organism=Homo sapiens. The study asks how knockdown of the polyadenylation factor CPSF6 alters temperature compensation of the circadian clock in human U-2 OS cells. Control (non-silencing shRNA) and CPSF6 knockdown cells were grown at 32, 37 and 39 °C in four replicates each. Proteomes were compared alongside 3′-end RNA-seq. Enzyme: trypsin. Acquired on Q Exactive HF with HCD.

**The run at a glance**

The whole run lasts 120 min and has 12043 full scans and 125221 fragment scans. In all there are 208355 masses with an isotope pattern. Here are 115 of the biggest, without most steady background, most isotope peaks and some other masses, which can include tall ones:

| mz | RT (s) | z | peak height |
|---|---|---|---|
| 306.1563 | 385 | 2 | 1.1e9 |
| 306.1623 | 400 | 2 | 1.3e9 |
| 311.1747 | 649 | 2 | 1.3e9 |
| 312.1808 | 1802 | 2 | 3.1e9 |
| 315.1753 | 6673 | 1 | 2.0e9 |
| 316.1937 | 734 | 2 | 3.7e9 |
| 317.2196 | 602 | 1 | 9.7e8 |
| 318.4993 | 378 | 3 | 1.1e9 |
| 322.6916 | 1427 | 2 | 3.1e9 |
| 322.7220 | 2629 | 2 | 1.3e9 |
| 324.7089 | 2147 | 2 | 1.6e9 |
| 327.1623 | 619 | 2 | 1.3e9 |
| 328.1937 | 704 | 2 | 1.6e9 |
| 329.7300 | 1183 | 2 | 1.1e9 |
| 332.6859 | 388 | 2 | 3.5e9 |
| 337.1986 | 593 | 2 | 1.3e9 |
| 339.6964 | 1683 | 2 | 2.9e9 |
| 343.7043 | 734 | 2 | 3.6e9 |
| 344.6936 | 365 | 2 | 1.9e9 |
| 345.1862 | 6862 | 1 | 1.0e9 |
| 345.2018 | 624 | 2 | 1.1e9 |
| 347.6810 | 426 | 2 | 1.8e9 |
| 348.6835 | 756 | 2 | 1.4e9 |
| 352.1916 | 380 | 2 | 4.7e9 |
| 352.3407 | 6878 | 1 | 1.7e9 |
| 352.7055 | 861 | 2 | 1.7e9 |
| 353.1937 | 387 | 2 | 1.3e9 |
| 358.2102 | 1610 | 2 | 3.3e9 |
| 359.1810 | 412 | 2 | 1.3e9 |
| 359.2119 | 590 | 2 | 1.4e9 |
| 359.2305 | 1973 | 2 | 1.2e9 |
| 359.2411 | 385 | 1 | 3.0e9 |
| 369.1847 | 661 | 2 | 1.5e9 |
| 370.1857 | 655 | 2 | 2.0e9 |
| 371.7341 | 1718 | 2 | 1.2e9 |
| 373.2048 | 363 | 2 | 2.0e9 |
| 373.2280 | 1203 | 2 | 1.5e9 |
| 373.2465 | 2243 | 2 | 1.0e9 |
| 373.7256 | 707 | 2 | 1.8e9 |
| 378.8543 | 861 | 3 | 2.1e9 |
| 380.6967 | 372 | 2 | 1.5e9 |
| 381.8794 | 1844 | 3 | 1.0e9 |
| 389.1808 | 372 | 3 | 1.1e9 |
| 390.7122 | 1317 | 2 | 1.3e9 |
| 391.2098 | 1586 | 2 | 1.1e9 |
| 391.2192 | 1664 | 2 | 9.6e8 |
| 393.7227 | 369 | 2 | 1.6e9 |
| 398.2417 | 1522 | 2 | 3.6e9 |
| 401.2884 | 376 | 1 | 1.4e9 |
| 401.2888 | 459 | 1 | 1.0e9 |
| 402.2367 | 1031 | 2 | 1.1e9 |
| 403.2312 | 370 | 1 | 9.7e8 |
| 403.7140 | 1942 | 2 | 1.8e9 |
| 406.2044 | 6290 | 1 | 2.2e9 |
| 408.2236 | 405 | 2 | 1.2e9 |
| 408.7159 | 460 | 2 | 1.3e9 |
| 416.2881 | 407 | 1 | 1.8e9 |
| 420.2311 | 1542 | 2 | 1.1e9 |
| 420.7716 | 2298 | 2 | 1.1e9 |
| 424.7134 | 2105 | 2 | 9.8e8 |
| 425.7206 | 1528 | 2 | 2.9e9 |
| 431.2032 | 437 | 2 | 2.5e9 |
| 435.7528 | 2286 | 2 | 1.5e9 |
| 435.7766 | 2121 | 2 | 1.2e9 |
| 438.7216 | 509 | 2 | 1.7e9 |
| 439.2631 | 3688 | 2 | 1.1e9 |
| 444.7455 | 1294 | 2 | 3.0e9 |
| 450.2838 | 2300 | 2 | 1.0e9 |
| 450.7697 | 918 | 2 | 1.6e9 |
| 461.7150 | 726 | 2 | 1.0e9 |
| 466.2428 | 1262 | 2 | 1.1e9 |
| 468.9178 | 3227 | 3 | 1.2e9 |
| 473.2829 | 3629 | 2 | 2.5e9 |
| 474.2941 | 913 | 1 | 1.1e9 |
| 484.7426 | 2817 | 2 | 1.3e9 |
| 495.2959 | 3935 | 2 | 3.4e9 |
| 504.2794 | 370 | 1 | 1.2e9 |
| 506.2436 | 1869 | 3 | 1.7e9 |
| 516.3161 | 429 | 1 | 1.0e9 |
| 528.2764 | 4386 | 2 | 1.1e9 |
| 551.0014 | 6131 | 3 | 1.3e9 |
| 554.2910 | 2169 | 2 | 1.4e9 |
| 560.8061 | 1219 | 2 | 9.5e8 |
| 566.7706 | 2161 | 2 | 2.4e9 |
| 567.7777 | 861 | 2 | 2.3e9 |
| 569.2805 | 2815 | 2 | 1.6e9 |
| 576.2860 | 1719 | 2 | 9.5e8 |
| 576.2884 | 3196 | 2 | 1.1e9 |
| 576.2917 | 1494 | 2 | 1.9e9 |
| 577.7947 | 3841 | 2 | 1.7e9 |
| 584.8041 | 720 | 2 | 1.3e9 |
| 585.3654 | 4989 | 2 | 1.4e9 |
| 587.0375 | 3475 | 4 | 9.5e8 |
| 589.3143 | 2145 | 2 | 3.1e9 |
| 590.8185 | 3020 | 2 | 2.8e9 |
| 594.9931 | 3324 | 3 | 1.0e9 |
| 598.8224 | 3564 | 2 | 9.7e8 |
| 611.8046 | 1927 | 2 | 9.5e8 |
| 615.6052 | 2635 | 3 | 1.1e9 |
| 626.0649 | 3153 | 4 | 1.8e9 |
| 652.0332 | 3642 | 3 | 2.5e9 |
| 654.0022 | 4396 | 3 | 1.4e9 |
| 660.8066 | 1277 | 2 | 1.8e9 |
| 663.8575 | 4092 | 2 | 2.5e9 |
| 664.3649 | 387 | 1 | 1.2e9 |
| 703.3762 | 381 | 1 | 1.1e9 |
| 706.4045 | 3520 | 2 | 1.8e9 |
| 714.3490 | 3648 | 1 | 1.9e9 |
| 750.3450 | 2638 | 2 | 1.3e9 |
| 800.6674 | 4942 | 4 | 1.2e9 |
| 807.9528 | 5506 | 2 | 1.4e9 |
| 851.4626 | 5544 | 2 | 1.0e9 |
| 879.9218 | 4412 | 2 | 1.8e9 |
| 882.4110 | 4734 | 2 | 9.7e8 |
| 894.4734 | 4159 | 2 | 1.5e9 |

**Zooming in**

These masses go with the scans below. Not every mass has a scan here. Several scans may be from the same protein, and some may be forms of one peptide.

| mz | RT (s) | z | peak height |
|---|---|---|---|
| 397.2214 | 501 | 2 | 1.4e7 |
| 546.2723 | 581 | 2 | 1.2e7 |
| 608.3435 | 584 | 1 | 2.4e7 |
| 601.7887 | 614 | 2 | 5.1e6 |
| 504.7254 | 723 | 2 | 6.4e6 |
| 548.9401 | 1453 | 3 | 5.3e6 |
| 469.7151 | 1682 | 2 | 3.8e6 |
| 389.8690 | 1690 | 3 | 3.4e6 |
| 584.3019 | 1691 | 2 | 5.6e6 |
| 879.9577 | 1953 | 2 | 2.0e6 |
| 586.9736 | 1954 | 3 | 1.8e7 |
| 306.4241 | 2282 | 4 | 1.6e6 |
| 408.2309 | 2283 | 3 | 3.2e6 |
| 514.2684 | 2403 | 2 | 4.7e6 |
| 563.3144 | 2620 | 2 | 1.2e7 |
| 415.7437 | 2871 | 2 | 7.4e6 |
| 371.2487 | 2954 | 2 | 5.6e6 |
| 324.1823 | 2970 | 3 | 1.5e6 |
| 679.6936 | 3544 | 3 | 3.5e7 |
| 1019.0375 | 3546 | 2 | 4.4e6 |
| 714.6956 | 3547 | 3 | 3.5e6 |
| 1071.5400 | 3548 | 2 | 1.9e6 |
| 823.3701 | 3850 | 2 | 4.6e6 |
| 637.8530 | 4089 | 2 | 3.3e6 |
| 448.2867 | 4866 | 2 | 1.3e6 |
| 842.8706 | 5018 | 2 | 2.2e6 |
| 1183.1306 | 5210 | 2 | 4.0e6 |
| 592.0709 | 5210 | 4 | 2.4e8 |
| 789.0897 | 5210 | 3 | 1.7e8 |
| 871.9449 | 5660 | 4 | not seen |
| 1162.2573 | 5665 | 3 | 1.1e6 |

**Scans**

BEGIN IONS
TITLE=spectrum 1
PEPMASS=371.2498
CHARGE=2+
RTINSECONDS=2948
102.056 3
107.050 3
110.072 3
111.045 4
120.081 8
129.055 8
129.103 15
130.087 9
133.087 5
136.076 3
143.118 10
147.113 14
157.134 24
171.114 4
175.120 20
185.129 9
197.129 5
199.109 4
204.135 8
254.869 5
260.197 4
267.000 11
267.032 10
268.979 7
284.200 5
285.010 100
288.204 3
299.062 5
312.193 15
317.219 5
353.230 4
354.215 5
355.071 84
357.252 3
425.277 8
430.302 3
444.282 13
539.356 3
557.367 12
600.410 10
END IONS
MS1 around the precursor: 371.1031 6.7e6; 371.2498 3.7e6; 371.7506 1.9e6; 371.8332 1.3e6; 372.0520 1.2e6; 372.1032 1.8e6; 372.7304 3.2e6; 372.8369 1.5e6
Matched peaks:
y1-H2O+ 129.103
y1-NH3+ 130.087
y1+ 147.113
a2+ 171.114
b2+ 199.109
y2+ 204.135
a3+ 284.200
b3+ 312.193
y3+ 317.219
b4+ 425.277
y4+ 430.302
Peptide candidates:
- TPLLLGK: good
- IAISPLK: speculative
Source protein: Malate dehydrogenase, mitochondrial (MDH2, P40926)

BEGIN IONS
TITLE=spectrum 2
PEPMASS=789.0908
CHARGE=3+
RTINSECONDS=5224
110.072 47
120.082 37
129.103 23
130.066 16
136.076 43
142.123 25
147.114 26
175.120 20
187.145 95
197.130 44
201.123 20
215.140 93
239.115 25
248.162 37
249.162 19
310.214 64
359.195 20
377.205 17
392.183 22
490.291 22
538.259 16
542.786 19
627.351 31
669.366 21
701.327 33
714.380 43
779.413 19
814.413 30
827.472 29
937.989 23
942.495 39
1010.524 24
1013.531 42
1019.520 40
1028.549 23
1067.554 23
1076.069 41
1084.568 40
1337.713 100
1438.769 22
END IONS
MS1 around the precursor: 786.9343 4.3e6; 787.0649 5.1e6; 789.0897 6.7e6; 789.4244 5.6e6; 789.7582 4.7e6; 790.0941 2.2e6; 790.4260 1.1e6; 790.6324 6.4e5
Matched peaks:
Imm-H 110.072
y1-H2O+ 129.103
Imm-Y 136.076
y1+ 147.114
a2+ 187.145
b2-H2O+ 197.130
int(LS) 201.123
b2+ 215.140
int(HT) 239.115
y2+ 248.162
b3-H2O+ 310.214
y3-H2O+ 359.195
y3+ 377.205
int(LYD) 392.183
y4+ 490.291
y10++ 542.786
y5+ 627.351
y13++ 669.366
y6+ 714.380
y15-H2O++ 779.413
y7+ 827.472
y18++ 937.989
y8+ 942.495
y9+ 1013.531
y19++ 1019.520
b9+ 1028.549
y20++ 1076.069
y10+ 1084.568
y13+ 1337.713
y14+ 1438.769
Peptide candidates:
- LTLYDIAHTPGVAADLSHIETK: firm
Source protein: Malate dehydrogenase, mitochondrial (MDH2, P40926)

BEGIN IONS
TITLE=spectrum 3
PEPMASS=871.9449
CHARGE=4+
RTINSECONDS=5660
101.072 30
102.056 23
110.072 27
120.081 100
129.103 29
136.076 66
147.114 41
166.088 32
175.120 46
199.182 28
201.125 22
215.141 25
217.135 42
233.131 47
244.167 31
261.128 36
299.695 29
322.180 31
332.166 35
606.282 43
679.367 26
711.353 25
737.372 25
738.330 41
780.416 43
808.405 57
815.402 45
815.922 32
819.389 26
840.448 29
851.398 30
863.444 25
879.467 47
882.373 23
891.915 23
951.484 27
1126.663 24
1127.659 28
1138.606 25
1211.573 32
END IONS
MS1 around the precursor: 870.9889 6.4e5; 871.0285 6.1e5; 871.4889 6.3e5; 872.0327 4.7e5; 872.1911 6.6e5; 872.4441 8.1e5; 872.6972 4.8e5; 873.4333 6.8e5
Matched peaks:
Imm-Q 101.072
Imm-E 102.056
Imm-H 110.072
Imm-F 120.081
y1-H2O+ 129.103
y1+ 147.114
b3+ 322.180
y7+ 679.367
y8+ 780.416
y12+ 1138.606
Peptide candidates:
- (pyro)-QIPFPSGTPLHANSM(ox)VSENVIQSTAVTTVSSGTK: tentative
Source protein: Aminoacyl tRNA synthase complex-interacting multifunctional protein 1 (AIMP1, Q12904), if the peptide is right

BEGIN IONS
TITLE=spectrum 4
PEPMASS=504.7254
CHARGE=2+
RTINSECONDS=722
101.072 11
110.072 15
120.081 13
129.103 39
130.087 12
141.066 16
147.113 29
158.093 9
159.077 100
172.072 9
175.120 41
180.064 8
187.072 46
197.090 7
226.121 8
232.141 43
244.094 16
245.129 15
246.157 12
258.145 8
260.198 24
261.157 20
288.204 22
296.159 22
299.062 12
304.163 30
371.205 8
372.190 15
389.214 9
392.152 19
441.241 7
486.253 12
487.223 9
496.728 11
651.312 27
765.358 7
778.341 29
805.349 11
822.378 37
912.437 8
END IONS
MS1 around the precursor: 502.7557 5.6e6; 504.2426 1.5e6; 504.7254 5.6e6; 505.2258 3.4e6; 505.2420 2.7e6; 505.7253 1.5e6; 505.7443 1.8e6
Matched peaks:
Imm-Q 101.072
Imm-F 120.081
y1-H2O+ 129.103
y1-NH3+ 130.087
y1+ 147.113
a2+ 159.077
int(GN) 172.072
b2+ 187.072
b3+ 244.094
y2+ 261.157
y3-H2O+ 371.205
y3-NH3+ 372.190
y3+ 389.214
y5+ 651.312
y6+ 765.358
y7-NH3+ 805.349
y7+ 822.378
Peptide candidates:
- DAGNFDQNK: firm
Source protein: Probable ATP-dependent RNA helicase DDX46 (DDX46, Q7L014)

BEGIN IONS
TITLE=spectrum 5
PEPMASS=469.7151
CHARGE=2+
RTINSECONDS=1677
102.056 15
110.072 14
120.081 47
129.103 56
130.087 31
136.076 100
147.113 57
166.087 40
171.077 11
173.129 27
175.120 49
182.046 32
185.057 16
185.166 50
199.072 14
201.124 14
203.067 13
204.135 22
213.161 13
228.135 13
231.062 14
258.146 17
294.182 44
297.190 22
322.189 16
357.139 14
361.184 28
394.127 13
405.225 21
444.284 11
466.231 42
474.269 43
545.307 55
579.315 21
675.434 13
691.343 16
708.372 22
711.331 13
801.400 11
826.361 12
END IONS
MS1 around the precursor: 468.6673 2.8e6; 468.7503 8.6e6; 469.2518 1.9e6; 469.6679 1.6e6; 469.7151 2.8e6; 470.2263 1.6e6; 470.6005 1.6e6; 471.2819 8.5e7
Matched peaks:
Imm-E 102.056
Imm-Y 136.076
y1+ 175.120
a2+ 203.067
b2+ 231.062
y3+ 361.184
b3+ 394.127
y4+ 474.269
y5+ 545.307
y6-NH3+ 691.343
y6+ 708.372
Peptide candidates:
- DDYALGER: firm
Source protein: E3 ubiquitin-protein ligase RNF126 (RNF126, Q9BV68)

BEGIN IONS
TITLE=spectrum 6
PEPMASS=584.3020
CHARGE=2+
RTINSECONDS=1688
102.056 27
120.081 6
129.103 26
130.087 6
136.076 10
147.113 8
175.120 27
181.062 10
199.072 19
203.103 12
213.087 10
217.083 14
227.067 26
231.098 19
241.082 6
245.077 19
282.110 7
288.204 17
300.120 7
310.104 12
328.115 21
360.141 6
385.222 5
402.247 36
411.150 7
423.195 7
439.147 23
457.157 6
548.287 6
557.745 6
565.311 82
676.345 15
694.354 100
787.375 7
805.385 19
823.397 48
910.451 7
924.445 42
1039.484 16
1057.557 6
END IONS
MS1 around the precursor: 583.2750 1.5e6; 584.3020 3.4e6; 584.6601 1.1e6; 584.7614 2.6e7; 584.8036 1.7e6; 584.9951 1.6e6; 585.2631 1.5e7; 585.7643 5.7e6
Matched peaks:
Imm-E 102.056
Imm-F 120.081
y1-H2O+ 129.103
y1-NH3+ 130.087
y1+ 147.113
b6-NH3++ 360.141
y8+ 910.451
y9+ 1039.484
Peptide candidates:
- KEDFSEATLK: good
Source protein: Quinone oxidoreductase PIG3 (TP53I3, Q53FA7)

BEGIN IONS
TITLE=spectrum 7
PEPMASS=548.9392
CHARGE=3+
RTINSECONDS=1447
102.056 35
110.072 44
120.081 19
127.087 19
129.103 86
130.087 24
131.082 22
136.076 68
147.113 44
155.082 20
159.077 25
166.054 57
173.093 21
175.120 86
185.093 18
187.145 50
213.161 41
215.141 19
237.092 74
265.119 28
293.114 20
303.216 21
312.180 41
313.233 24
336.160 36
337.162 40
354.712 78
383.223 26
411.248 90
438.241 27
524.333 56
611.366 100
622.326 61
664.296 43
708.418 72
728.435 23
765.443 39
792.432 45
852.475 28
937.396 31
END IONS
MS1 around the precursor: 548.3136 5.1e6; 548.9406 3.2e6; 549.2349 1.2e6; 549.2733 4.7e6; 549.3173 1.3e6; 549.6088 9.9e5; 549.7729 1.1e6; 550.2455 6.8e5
Matched peaks:
Imm-E 102.056
Imm-H 110.072
y1+ 175.120
y2+ 312.180
y3+ 411.248
y4+ 524.333
Peptide candidates:
- VDM(ox)TTEEIDALVHR: good
Source protein: Methionine aminopeptidase 1D, mitochondrial (METAP1D, Q6UB28)

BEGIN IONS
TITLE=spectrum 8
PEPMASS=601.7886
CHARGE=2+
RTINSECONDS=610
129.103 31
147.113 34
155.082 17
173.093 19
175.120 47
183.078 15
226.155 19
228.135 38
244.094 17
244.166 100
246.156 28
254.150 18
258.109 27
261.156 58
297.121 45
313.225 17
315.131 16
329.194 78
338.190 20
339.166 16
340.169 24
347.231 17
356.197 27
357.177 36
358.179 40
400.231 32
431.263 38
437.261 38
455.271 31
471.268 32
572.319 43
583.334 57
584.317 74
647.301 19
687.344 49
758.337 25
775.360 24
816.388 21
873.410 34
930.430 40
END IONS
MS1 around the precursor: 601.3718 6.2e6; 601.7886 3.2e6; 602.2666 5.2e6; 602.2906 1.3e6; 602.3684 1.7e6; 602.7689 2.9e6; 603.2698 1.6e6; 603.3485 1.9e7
Matched peaks:
y1-H2O+ 129.103
y1+ 147.113
a2+ 173.093
b2-H2O+ 183.078
b3-H2O+ 297.121
b3+ 315.131
y5+ 647.301
y6-NH3+ 758.337
y6+ 775.360
Peptide candidates:
- EANLQQNEEK: good
Source protein: Serine/threonine-protein phosphatase 4 regulatory subunit 2 (PPP4R2, Q9NY27)
Likely also present: GDTGGEDTAAPGR, charge 2, m/z 602.27; its peaks: y1+ 175.120, y3+ 329.194, y4+ 400.231, y5+ 471.268, y6+ 572.319, y7+ 687.344, y8+ 816.388, y9+ 873.410, y10+ 930.430

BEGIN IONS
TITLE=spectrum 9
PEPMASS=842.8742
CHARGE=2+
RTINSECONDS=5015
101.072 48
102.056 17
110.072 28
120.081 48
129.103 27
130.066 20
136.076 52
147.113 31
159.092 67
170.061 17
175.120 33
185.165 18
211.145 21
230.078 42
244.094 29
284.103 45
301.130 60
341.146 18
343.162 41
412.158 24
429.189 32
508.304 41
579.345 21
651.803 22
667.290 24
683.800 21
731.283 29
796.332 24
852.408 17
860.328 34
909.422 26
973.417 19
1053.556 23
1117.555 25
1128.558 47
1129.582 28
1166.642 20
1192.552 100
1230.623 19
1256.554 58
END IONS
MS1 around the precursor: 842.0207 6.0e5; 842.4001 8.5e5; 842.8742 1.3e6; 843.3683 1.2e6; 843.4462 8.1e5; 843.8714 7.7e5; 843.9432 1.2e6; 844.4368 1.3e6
Matched peaks:
Imm-Q 101.072
Imm-E 102.056
Imm-F 120.081
Imm-W 159.092
y1+ 175.120
b2-NH3+ 284.103
b2+ 301.130
b3-NH3+ 412.158
b3+ 429.189
y5-CH4SO+ 667.290
y10-H2O++ 683.800
y5+ 731.283
y6-CH4SO+ 796.332
y6+ 860.328
y7-CH4SO+ 909.422
y7+ 973.417
y9-CH4SO+ 1192.552
y9+ 1256.554
Peptide candidates:
- WNQPWLEFDM(ox)M(ox)R: firm
Source protein: Large ribosomal subunit protein bL19m (MRPL19, P49406)

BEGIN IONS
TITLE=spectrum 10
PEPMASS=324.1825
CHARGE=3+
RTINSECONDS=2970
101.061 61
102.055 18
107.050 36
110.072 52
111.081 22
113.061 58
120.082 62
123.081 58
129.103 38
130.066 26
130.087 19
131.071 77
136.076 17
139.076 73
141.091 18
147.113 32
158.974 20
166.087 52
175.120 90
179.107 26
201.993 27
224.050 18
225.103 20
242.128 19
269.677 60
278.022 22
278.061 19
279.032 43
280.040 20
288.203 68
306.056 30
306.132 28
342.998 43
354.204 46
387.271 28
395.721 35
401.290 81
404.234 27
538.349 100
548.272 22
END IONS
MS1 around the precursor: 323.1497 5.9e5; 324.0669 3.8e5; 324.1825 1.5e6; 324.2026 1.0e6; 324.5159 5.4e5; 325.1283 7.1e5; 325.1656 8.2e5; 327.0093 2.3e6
Matched peaks:
Imm-H 110.072
y1+ 175.120
y4++ 269.677
y2+ 288.203
y5-NH3++ 354.204
y3+ 401.290
y4+ 538.349
Peptide candidates:
- VM(ox)WHLLR: firm
Source protein: F-box/LRR-repeat protein 12 (FBXL12, Q9NXK8)

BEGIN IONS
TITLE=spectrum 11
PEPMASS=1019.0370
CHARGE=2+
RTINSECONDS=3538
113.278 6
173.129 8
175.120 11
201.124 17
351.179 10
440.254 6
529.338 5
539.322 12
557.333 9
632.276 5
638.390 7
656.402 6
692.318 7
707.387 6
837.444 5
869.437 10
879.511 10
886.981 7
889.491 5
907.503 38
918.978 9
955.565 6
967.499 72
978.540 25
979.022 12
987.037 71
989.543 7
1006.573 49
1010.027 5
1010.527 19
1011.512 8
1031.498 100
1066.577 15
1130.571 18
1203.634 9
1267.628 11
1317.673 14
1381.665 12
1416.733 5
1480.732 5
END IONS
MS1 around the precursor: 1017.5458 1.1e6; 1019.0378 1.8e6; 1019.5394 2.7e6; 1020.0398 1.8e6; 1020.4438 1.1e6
Matched peaks:
a2+ 173.129
y1+ 175.120
b2+ 201.124
int(VNH) 351.179
a6+ 529.338
b6-H2O+ 539.322
b6+ 557.333
b7-H2O+ 638.390
b7+ 656.402
y5+ 692.318
y15-CH4SO++ 837.444
y15++ 869.437
a9+ 879.511
y16-CH4SO++ 886.981
b9-H2O+ 889.491
b9+ 907.503
y16++ 918.978
y8-CH4SO+ 967.499
prec-CH4SO++ 987.037
b10-NH3+ 989.543
b10+ 1006.573
prec-H2O++ 1010.027
prec-NH3++ 1010.527
y8+ 1031.498
y9+ 1130.571
y10-CH4SO+ 1203.634
y10+ 1267.628
y11-CH4SO+ 1317.673
y11+ 1381.665
y12-CH4SO+ 1416.733
y12+ 1480.732
Peptide candidates:
- TVVSGLVNHVPLEQM(ox)QNR: firm
Source protein: Aminoacyl tRNA synthase complex-interacting multifunctional protein 1 (AIMP1, Q12904)

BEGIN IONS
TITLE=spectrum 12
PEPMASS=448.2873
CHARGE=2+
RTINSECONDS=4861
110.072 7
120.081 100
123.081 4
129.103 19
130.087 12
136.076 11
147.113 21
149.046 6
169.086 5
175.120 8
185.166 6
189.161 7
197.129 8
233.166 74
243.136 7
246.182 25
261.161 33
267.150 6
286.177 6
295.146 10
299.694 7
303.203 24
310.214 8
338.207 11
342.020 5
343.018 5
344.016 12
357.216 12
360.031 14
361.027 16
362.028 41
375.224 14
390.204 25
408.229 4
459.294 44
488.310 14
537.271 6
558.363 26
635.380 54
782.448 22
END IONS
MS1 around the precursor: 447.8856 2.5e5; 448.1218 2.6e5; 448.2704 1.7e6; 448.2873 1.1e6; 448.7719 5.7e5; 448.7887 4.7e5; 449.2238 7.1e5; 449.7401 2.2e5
Matched peaks:
y1-H2O+ 129.103
y1-NH3+ 130.087
y1+ 147.113
a2+ 197.129
a3+ 310.214
b3+ 338.207
y3-NH3+ 357.216
y5+ 558.363
Peptide candidates:
- (pyro)-QILLAVQK: fair
- (pyro)-QILLAQVK: speculative
Source protein: Chromatin remodeling regulator CECR2 (CECR2, Q9BXF3), if the peptide is right
Likely also present: LFFLDLK, charge 2, m/z 448.27; its peaks: b2+ 261.161, y3+ 375.224, b3+ 408.229, y4+ 488.310, y5+ 635.380, y6+ 782.448

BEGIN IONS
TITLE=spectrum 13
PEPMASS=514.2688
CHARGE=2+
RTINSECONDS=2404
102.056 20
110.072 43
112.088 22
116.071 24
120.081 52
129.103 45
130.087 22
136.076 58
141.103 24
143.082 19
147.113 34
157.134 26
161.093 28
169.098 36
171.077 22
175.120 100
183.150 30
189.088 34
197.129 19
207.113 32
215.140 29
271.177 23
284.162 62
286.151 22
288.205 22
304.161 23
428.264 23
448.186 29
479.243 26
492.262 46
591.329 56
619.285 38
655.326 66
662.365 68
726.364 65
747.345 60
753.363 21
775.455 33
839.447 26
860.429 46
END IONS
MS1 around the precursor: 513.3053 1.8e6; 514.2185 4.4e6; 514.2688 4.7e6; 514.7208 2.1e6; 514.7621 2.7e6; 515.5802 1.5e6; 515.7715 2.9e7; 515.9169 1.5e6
Matched peaks:
Imm-R-NH3 112.088
Imm-Y 136.076
a2+ 161.093
b2-H2O+ 171.077
y1+ 175.120
b2+ 189.088
y2-NH3+ 271.177
b3-H2O+ 284.162
y2+ 288.205
y4-CH4SO+ 428.264
y4+ 492.262
y5-CH4SO+ 591.329
y5+ 655.326
y6-CH4SO+ 662.365
y6+ 726.364
y7+ 839.447
Peptide candidates:
- STLAYGM(ox)LR: firm
Source protein: tRNA (guanine(6)-N(2))-methyltransferase THUMP3 (THUMPD3, Q9BV44)

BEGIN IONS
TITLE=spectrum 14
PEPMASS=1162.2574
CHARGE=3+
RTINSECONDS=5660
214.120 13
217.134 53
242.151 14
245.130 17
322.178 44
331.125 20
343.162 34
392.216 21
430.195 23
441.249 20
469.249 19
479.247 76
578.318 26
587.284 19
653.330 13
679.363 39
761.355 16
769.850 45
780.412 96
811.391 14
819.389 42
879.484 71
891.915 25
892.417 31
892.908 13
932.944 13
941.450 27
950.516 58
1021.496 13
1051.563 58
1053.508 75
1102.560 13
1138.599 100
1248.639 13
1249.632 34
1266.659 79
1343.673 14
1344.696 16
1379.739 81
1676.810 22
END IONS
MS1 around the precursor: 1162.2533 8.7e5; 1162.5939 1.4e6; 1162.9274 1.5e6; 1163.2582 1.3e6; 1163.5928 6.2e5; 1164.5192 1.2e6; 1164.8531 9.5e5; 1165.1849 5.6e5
Matched peaks:
int(NV) 214.120
int(PF-CO) 217.134
int(IQ) 242.151
int(PF) 245.130
b3+ 322.178
int(SEN) 331.125
int(ENV) 343.162
y4+ 392.216
int(VSEN) 430.195
a4+ 441.249
b4+ 469.249
y5+ 479.247
y6+ 578.318
int(PFPSGT) 587.284
b6+ 653.330
y7+ 679.363
y8+ 780.412
b8+ 811.391
y9+ 879.484
y10+ 950.516
y11+ 1051.563
b20++ 1053.508
y12+ 1138.599
y13-H2O+ 1248.639
y13-NH3+ 1249.632
y13+ 1266.659
b13+ 1343.673
y14+ 1379.739
b16+ 1676.810
Peptide candidates:
- (pyro)-QIPFPSGTPLHANSM(ox)VSENVIQSTAVTTVSSGTK: firm
Source protein: Aminoacyl tRNA synthase complex-interacting multifunctional protein 1 (AIMP1, Q12904)

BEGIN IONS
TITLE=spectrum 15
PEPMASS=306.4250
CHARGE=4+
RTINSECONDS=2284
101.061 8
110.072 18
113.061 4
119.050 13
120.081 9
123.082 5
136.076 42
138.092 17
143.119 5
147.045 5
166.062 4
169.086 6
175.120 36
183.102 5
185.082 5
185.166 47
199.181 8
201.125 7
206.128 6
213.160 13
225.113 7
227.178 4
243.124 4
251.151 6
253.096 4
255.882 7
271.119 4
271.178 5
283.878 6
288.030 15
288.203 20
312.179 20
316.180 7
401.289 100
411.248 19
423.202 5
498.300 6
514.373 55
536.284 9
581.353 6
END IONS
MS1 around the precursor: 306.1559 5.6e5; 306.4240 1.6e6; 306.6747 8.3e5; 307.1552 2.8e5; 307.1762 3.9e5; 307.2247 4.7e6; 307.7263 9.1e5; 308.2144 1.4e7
Matched peaks:
Imm-H 110.072
Imm-Y 136.076
y1+ 175.120
y3++ 206.128
y2+ 312.179
y8+++ 316.180
y3+ 411.248
int(HDLG) 423.202
y5+ 581.353
Peptide candidates:
- YLHDLGIVHR: firm
Source protein: Calcium/calmodulin-dependent protein kinase type 1 (CAMK1, Q14012)

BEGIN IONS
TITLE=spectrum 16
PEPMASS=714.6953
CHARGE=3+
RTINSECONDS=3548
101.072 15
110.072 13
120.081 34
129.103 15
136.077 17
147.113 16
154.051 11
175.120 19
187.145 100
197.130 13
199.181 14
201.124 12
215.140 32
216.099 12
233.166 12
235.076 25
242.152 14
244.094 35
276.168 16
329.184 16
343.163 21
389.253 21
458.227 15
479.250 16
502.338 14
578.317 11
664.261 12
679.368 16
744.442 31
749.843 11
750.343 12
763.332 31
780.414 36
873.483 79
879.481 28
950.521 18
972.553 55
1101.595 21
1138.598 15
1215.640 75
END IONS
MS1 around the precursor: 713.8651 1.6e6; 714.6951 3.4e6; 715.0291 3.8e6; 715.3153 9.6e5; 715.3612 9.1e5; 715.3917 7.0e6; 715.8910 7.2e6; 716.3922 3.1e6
Against scan 14, the neutral mass is about 1342.69 Da lighter. The peaks in common include that scan's y5+, y6+, y7+, y8+, y9+, y10+ and y12+.
Matched peaks:
Imm-Q 101.072
y1-H2O+ 129.103
y1+ 147.113
b2+ 235.076
int(IQS) 329.184
int(ENV) 343.163
y5+ 479.250
y6+ 578.317
b6+ 664.261
y7+ 679.368
b7+ 763.332
y8+ 780.414
y9+ 879.481
y10+ 950.521
y12+ 1138.598
Peptide candidates:
- SM(ox)VSENVIQSTAVTTVSSGTK: firm
Source protein: Aminoacyl tRNA synthase complex-interacting multifunctional protein 1 (AIMP1, Q12904)

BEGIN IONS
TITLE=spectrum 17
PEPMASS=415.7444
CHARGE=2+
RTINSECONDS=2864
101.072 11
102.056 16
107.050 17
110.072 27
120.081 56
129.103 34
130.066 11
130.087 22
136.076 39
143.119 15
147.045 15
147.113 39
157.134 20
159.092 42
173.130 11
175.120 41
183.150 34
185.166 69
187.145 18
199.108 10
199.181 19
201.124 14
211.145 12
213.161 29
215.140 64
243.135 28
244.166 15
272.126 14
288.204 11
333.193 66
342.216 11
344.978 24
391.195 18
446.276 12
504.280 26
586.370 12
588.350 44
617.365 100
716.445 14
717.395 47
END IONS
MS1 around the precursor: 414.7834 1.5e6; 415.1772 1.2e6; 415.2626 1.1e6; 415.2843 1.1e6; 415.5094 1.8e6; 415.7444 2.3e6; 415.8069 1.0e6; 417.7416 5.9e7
Matched peaks:
Imm-E 102.056
y1-H2O+ 129.103
y1-NH3+ 130.087
y1+ 147.113
Imm-W 159.092
a2+ 215.140
b2+ 243.135
int(EAA) 272.126
y2+ 333.193
y3+ 446.276
y5+ 588.350
y6+ 717.395
Peptide candidates:
- IEAAIWK: firm
Source protein: Large ribosomal subunit protein bL19m (MRPL19, P49406)

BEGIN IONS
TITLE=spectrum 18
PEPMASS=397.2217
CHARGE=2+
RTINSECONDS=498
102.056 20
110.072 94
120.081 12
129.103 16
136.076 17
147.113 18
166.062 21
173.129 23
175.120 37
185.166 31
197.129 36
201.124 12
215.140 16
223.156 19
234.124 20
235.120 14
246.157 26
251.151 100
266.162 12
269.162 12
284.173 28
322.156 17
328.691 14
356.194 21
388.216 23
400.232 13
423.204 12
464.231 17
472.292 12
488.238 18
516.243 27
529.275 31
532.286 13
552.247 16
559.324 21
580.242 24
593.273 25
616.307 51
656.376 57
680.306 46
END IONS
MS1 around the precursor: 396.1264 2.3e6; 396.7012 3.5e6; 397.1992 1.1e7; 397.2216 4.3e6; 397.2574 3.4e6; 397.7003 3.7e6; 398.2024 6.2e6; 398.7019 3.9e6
Matched peaks:
Imm-H 110.072
y1+ 175.120
b2+ 235.120
b3+ 322.156
y6++ 328.691
prec-H2O++ 388.216
y4+ 472.292
b5+ 532.286
y5+ 559.324
y6+ 656.376
Peptide candidates:
- HPSLPSR: firm
Source protein: Kelch domain-containing protein 8B (KLHDC8B, Q8IXV7)

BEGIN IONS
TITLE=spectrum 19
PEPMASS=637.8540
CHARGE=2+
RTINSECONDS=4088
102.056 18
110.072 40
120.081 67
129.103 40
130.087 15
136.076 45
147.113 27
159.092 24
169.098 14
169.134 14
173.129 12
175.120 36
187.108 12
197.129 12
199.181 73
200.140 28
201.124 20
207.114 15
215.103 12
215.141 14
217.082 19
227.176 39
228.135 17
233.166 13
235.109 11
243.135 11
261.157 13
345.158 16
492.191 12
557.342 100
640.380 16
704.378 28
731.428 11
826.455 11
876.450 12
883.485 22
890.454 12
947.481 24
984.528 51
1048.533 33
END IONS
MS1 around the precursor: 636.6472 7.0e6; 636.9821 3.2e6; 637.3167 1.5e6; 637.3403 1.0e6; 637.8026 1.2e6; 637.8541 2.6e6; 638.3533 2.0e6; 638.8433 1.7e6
Matched peaks:
Imm-W 159.092
y1+ 175.120
a2+ 199.181
b2+ 227.176
int(TGW) 345.158
int(TGWM(ox)) 492.191
y5+ 557.342
y6-CH4SO+ 640.380
y6+ 704.378
y7-CH4SO+ 826.455
y8-CH4SO+ 883.485
y7+ 890.454
y8+ 947.481
y9-CH4SO+ 984.528
y9+ 1048.533
Peptide candidates:
- LLTGWM(ox)PTAIR: firm
Source protein: Nuclear pore complex protein Nup160 (NUP160, Q12769)

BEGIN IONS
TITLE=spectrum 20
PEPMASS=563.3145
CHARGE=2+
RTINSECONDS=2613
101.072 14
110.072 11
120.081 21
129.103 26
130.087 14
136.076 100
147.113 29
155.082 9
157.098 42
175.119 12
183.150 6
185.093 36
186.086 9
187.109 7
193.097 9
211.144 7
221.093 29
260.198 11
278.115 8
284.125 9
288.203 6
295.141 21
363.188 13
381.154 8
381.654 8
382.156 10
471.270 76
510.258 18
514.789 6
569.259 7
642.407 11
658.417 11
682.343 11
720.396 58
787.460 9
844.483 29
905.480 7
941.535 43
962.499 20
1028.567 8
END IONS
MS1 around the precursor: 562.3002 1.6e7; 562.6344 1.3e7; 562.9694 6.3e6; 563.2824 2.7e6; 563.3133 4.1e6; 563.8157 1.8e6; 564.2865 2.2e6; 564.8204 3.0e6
Matched peaks:
y1-H2O+ 129.103
y1-NH3+ 130.087
y1+ 147.113
a2+ 157.098
b2+ 185.093
y2+ 260.198
int(PGE) 284.125
y9++ 471.270
y10++ 514.789
int(PGEGEV) 569.259
y6+ 658.417
y7+ 787.460
y8+ 844.483
y9+ 941.535
y10+ 1028.567
Peptide candidates:
- PSPGEGEVLLK: firm
Source protein: Quinone oxidoreductase PIG3 (TP53I3, Q53FA7)

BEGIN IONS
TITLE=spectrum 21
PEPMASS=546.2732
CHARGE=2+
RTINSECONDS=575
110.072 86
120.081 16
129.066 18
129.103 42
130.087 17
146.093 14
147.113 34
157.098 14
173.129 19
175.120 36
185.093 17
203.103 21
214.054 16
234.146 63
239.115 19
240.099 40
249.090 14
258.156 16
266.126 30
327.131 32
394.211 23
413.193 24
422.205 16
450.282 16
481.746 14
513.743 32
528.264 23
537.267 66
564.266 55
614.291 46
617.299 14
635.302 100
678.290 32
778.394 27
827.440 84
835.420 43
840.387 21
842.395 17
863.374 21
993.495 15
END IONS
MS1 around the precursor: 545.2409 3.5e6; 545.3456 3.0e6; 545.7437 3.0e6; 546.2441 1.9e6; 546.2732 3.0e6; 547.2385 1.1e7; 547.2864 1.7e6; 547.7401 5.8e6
Matched peaks:
int(AG) 129.066
y1-H2O+ 129.103
y1-NH3+ 130.087
y1+ 147.113
y2+ 234.146
b2-H2O+ 239.115
b2-NH3+ 240.099
b3-NH3+ 327.131
prec-H2O++ 537.267
y6+ 564.266
y7+ 635.302
y9+ 835.420
b9-H2O+ 840.387
Peptide candidates:
- QQSIAGSADSK: firm
Source protein: Aminoacyl tRNA synthase complex-interacting multifunctional protein 1 (AIMP1, Q12904)

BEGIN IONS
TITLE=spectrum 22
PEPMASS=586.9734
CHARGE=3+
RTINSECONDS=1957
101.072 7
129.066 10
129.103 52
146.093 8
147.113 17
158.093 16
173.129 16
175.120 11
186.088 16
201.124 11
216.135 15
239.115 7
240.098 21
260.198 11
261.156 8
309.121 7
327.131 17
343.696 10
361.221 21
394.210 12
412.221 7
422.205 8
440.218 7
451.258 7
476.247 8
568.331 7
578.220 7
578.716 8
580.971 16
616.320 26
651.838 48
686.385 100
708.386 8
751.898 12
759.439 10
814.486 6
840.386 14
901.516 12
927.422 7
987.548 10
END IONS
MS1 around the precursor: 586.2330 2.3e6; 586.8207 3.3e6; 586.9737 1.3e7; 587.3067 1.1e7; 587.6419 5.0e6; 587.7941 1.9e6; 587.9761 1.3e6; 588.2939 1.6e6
Matched peaks:
a1+ 101.072
int(AG) 129.066
y1-NH3+ 158.093
int(SI-CO) 173.129
y1+ 175.120
int(SI) 201.124
int(SK) 216.135
b2-H2O+ 239.115
b2-NH3+ 240.098
b3-NH3+ 327.131
y6++ 343.696
y3+ 361.221
b4-NH3+ 440.218
y8++ 451.258
y4+ 476.247
prec-H2O+++ 580.971
y12++ 616.320
y13++ 651.838
y6+ 686.385
y14++ 708.386
y15++ 751.898
y7+ 814.486
b9-H2O+ 840.386
y8+ 901.516
b10-H2O+ 927.422
Peptide candidates:
- QQSIAGSADSKPIDVSR: firm
Source protein: Aminoacyl tRNA synthase complex-interacting multifunctional protein 1 (AIMP1, Q12904)

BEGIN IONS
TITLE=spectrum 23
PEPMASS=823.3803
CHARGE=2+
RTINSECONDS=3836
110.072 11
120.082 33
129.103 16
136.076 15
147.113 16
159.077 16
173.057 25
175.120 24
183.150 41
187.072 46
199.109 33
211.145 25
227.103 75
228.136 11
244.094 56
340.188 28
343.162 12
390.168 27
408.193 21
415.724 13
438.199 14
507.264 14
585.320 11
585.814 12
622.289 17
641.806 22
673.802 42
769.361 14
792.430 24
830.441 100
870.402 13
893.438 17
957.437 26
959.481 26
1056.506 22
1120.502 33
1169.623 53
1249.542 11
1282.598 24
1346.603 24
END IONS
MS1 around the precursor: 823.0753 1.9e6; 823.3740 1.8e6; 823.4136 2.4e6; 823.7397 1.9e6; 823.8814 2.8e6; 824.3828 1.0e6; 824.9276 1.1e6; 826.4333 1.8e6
Matched peaks:
Imm-F 120.082
y1-H2O+ 129.103
Imm-Y 136.076
y1+ 147.113
a2+ 159.077
b2+ 187.072
int(LPE) 340.188
int(PEY) 390.168
y3+ 408.193
y4+ 507.264
y5+ 622.289
y11-CH4SO++ 641.806
y11++ 673.802
y6+ 769.361
y7+ 870.402
y8-CH4SO+ 893.438
y8+ 957.437
y9-CH4SO+ 1056.506
y9+ 1120.502
y10+ 1249.542
y11-CH4SO+ 1282.598
y11+ 1346.603
Peptide candidates:
- DALPEYSTFDVNM(ox)K: firm
Source protein: Large ribosomal subunit protein bL19m (MRPL19, P49406)

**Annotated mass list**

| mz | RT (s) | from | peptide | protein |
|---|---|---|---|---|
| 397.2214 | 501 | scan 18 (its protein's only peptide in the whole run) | HPSLPSR | KLHDC8B (rests on one peptide) |
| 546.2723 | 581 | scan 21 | QQSIAGSADSK | AIMP1 |
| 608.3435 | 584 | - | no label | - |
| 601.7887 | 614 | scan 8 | EANLQQNEEK | PPP4R2 |
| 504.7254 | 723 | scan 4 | DAGNFDQNK | DDX46 |
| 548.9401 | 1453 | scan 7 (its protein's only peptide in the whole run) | VDM(ox)TTEEIDALVHR | METAP1D (rests on one peptide) |
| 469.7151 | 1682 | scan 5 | DDYALGER | RNF126 |
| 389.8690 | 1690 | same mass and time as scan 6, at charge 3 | KEDFSEATLK | TP53I3 |
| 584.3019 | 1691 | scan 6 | KEDFSEATLK | TP53I3 |
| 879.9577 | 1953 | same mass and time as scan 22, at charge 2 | QQSIAGSADSKPIDVSR | AIMP1 |
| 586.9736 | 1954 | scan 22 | QQSIAGSADSKPIDVSR | AIMP1 |
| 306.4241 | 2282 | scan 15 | YLHDLGIVHR | CAMK1 |
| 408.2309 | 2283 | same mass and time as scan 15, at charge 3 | YLHDLGIVHR | CAMK1 |
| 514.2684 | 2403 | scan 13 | STLAYGM(ox)LR | THUMPD3 |
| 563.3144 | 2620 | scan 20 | PSPGEGEVLLK | TP53I3 |
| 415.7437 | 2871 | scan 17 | IEAAIWK | MRPL19 |
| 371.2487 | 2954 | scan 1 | TPLLLGK | MDH2 |
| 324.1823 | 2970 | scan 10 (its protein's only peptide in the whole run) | VM(ox)WHLLR | FBXL12 (rests on one peptide) |
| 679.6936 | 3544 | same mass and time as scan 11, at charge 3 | TVVSGLVNHVPLEQM(ox)QNR | AIMP1 |
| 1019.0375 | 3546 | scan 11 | TVVSGLVNHVPLEQM(ox)QNR | AIMP1 |
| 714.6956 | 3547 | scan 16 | SM(ox)VSENVIQSTAVTTVSSGTK | AIMP1 |
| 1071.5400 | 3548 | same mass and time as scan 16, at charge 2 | SM(ox)VSENVIQSTAVTTVSSGTK | AIMP1 |
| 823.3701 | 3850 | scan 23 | DALPEYSTFDVNM(ox)K | MRPL19 |
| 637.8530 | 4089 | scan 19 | LLTGWM(ox)PTAIR | NUP160 |
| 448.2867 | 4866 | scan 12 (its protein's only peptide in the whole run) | (pyro)-QILLAVQK (uncertain) | CECR2, if the peptide is right (rests on one peptide) |
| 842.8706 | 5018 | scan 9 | WNQPWLEFDM(ox)M(ox)R | MRPL19 |
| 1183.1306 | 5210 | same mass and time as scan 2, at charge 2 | LTLYDIAHTPGVAADLSHIETK | MDH2 |
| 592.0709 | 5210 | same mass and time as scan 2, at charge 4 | LTLYDIAHTPGVAADLSHIETK | MDH2 |
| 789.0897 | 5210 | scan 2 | LTLYDIAHTPGVAADLSHIETK | MDH2 |
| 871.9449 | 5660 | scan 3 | (pyro)-QIPFPSGTPLHANSM(ox)VSENVIQSTAVTTVSSGTK (uncertain) | AIMP1, if the peptide is right |
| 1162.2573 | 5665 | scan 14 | (pyro)-QIPFPSGTPLHANSM(ox)VSENVIQSTAVTTVSSGTK | AIMP1 |

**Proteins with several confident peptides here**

- Scans 1 and 2: 2 peptides of Malate dehydrogenase, mitochondrial (MDH2, P40926). These scans cover residues 53-74 and 290-296 of its 338 residues.
- Scans 6 and 20: 2 peptides of Quinone oxidoreductase PIG3 (TP53I3, Q53FA7). These scans cover residues 23-33 and 194-203 of its 332 residues.
- Scans 9, 17 and 23: 3 peptides of Large ribosomal subunit protein bL19m (MRPL19, P49406). These scans cover residues 192-205, 260-271 and 278-284 of its 292 residues.
- Scans 11, 14, 16, 21 and 22: 5 peptides of Aminoacyl tRNA synthase complex-interacting multifunctional protein 1 (AIMP1, Q12904). These scans cover residues 77-110, 138-154 and 188-205 of its 312 residues. Scan 3 may belong here too.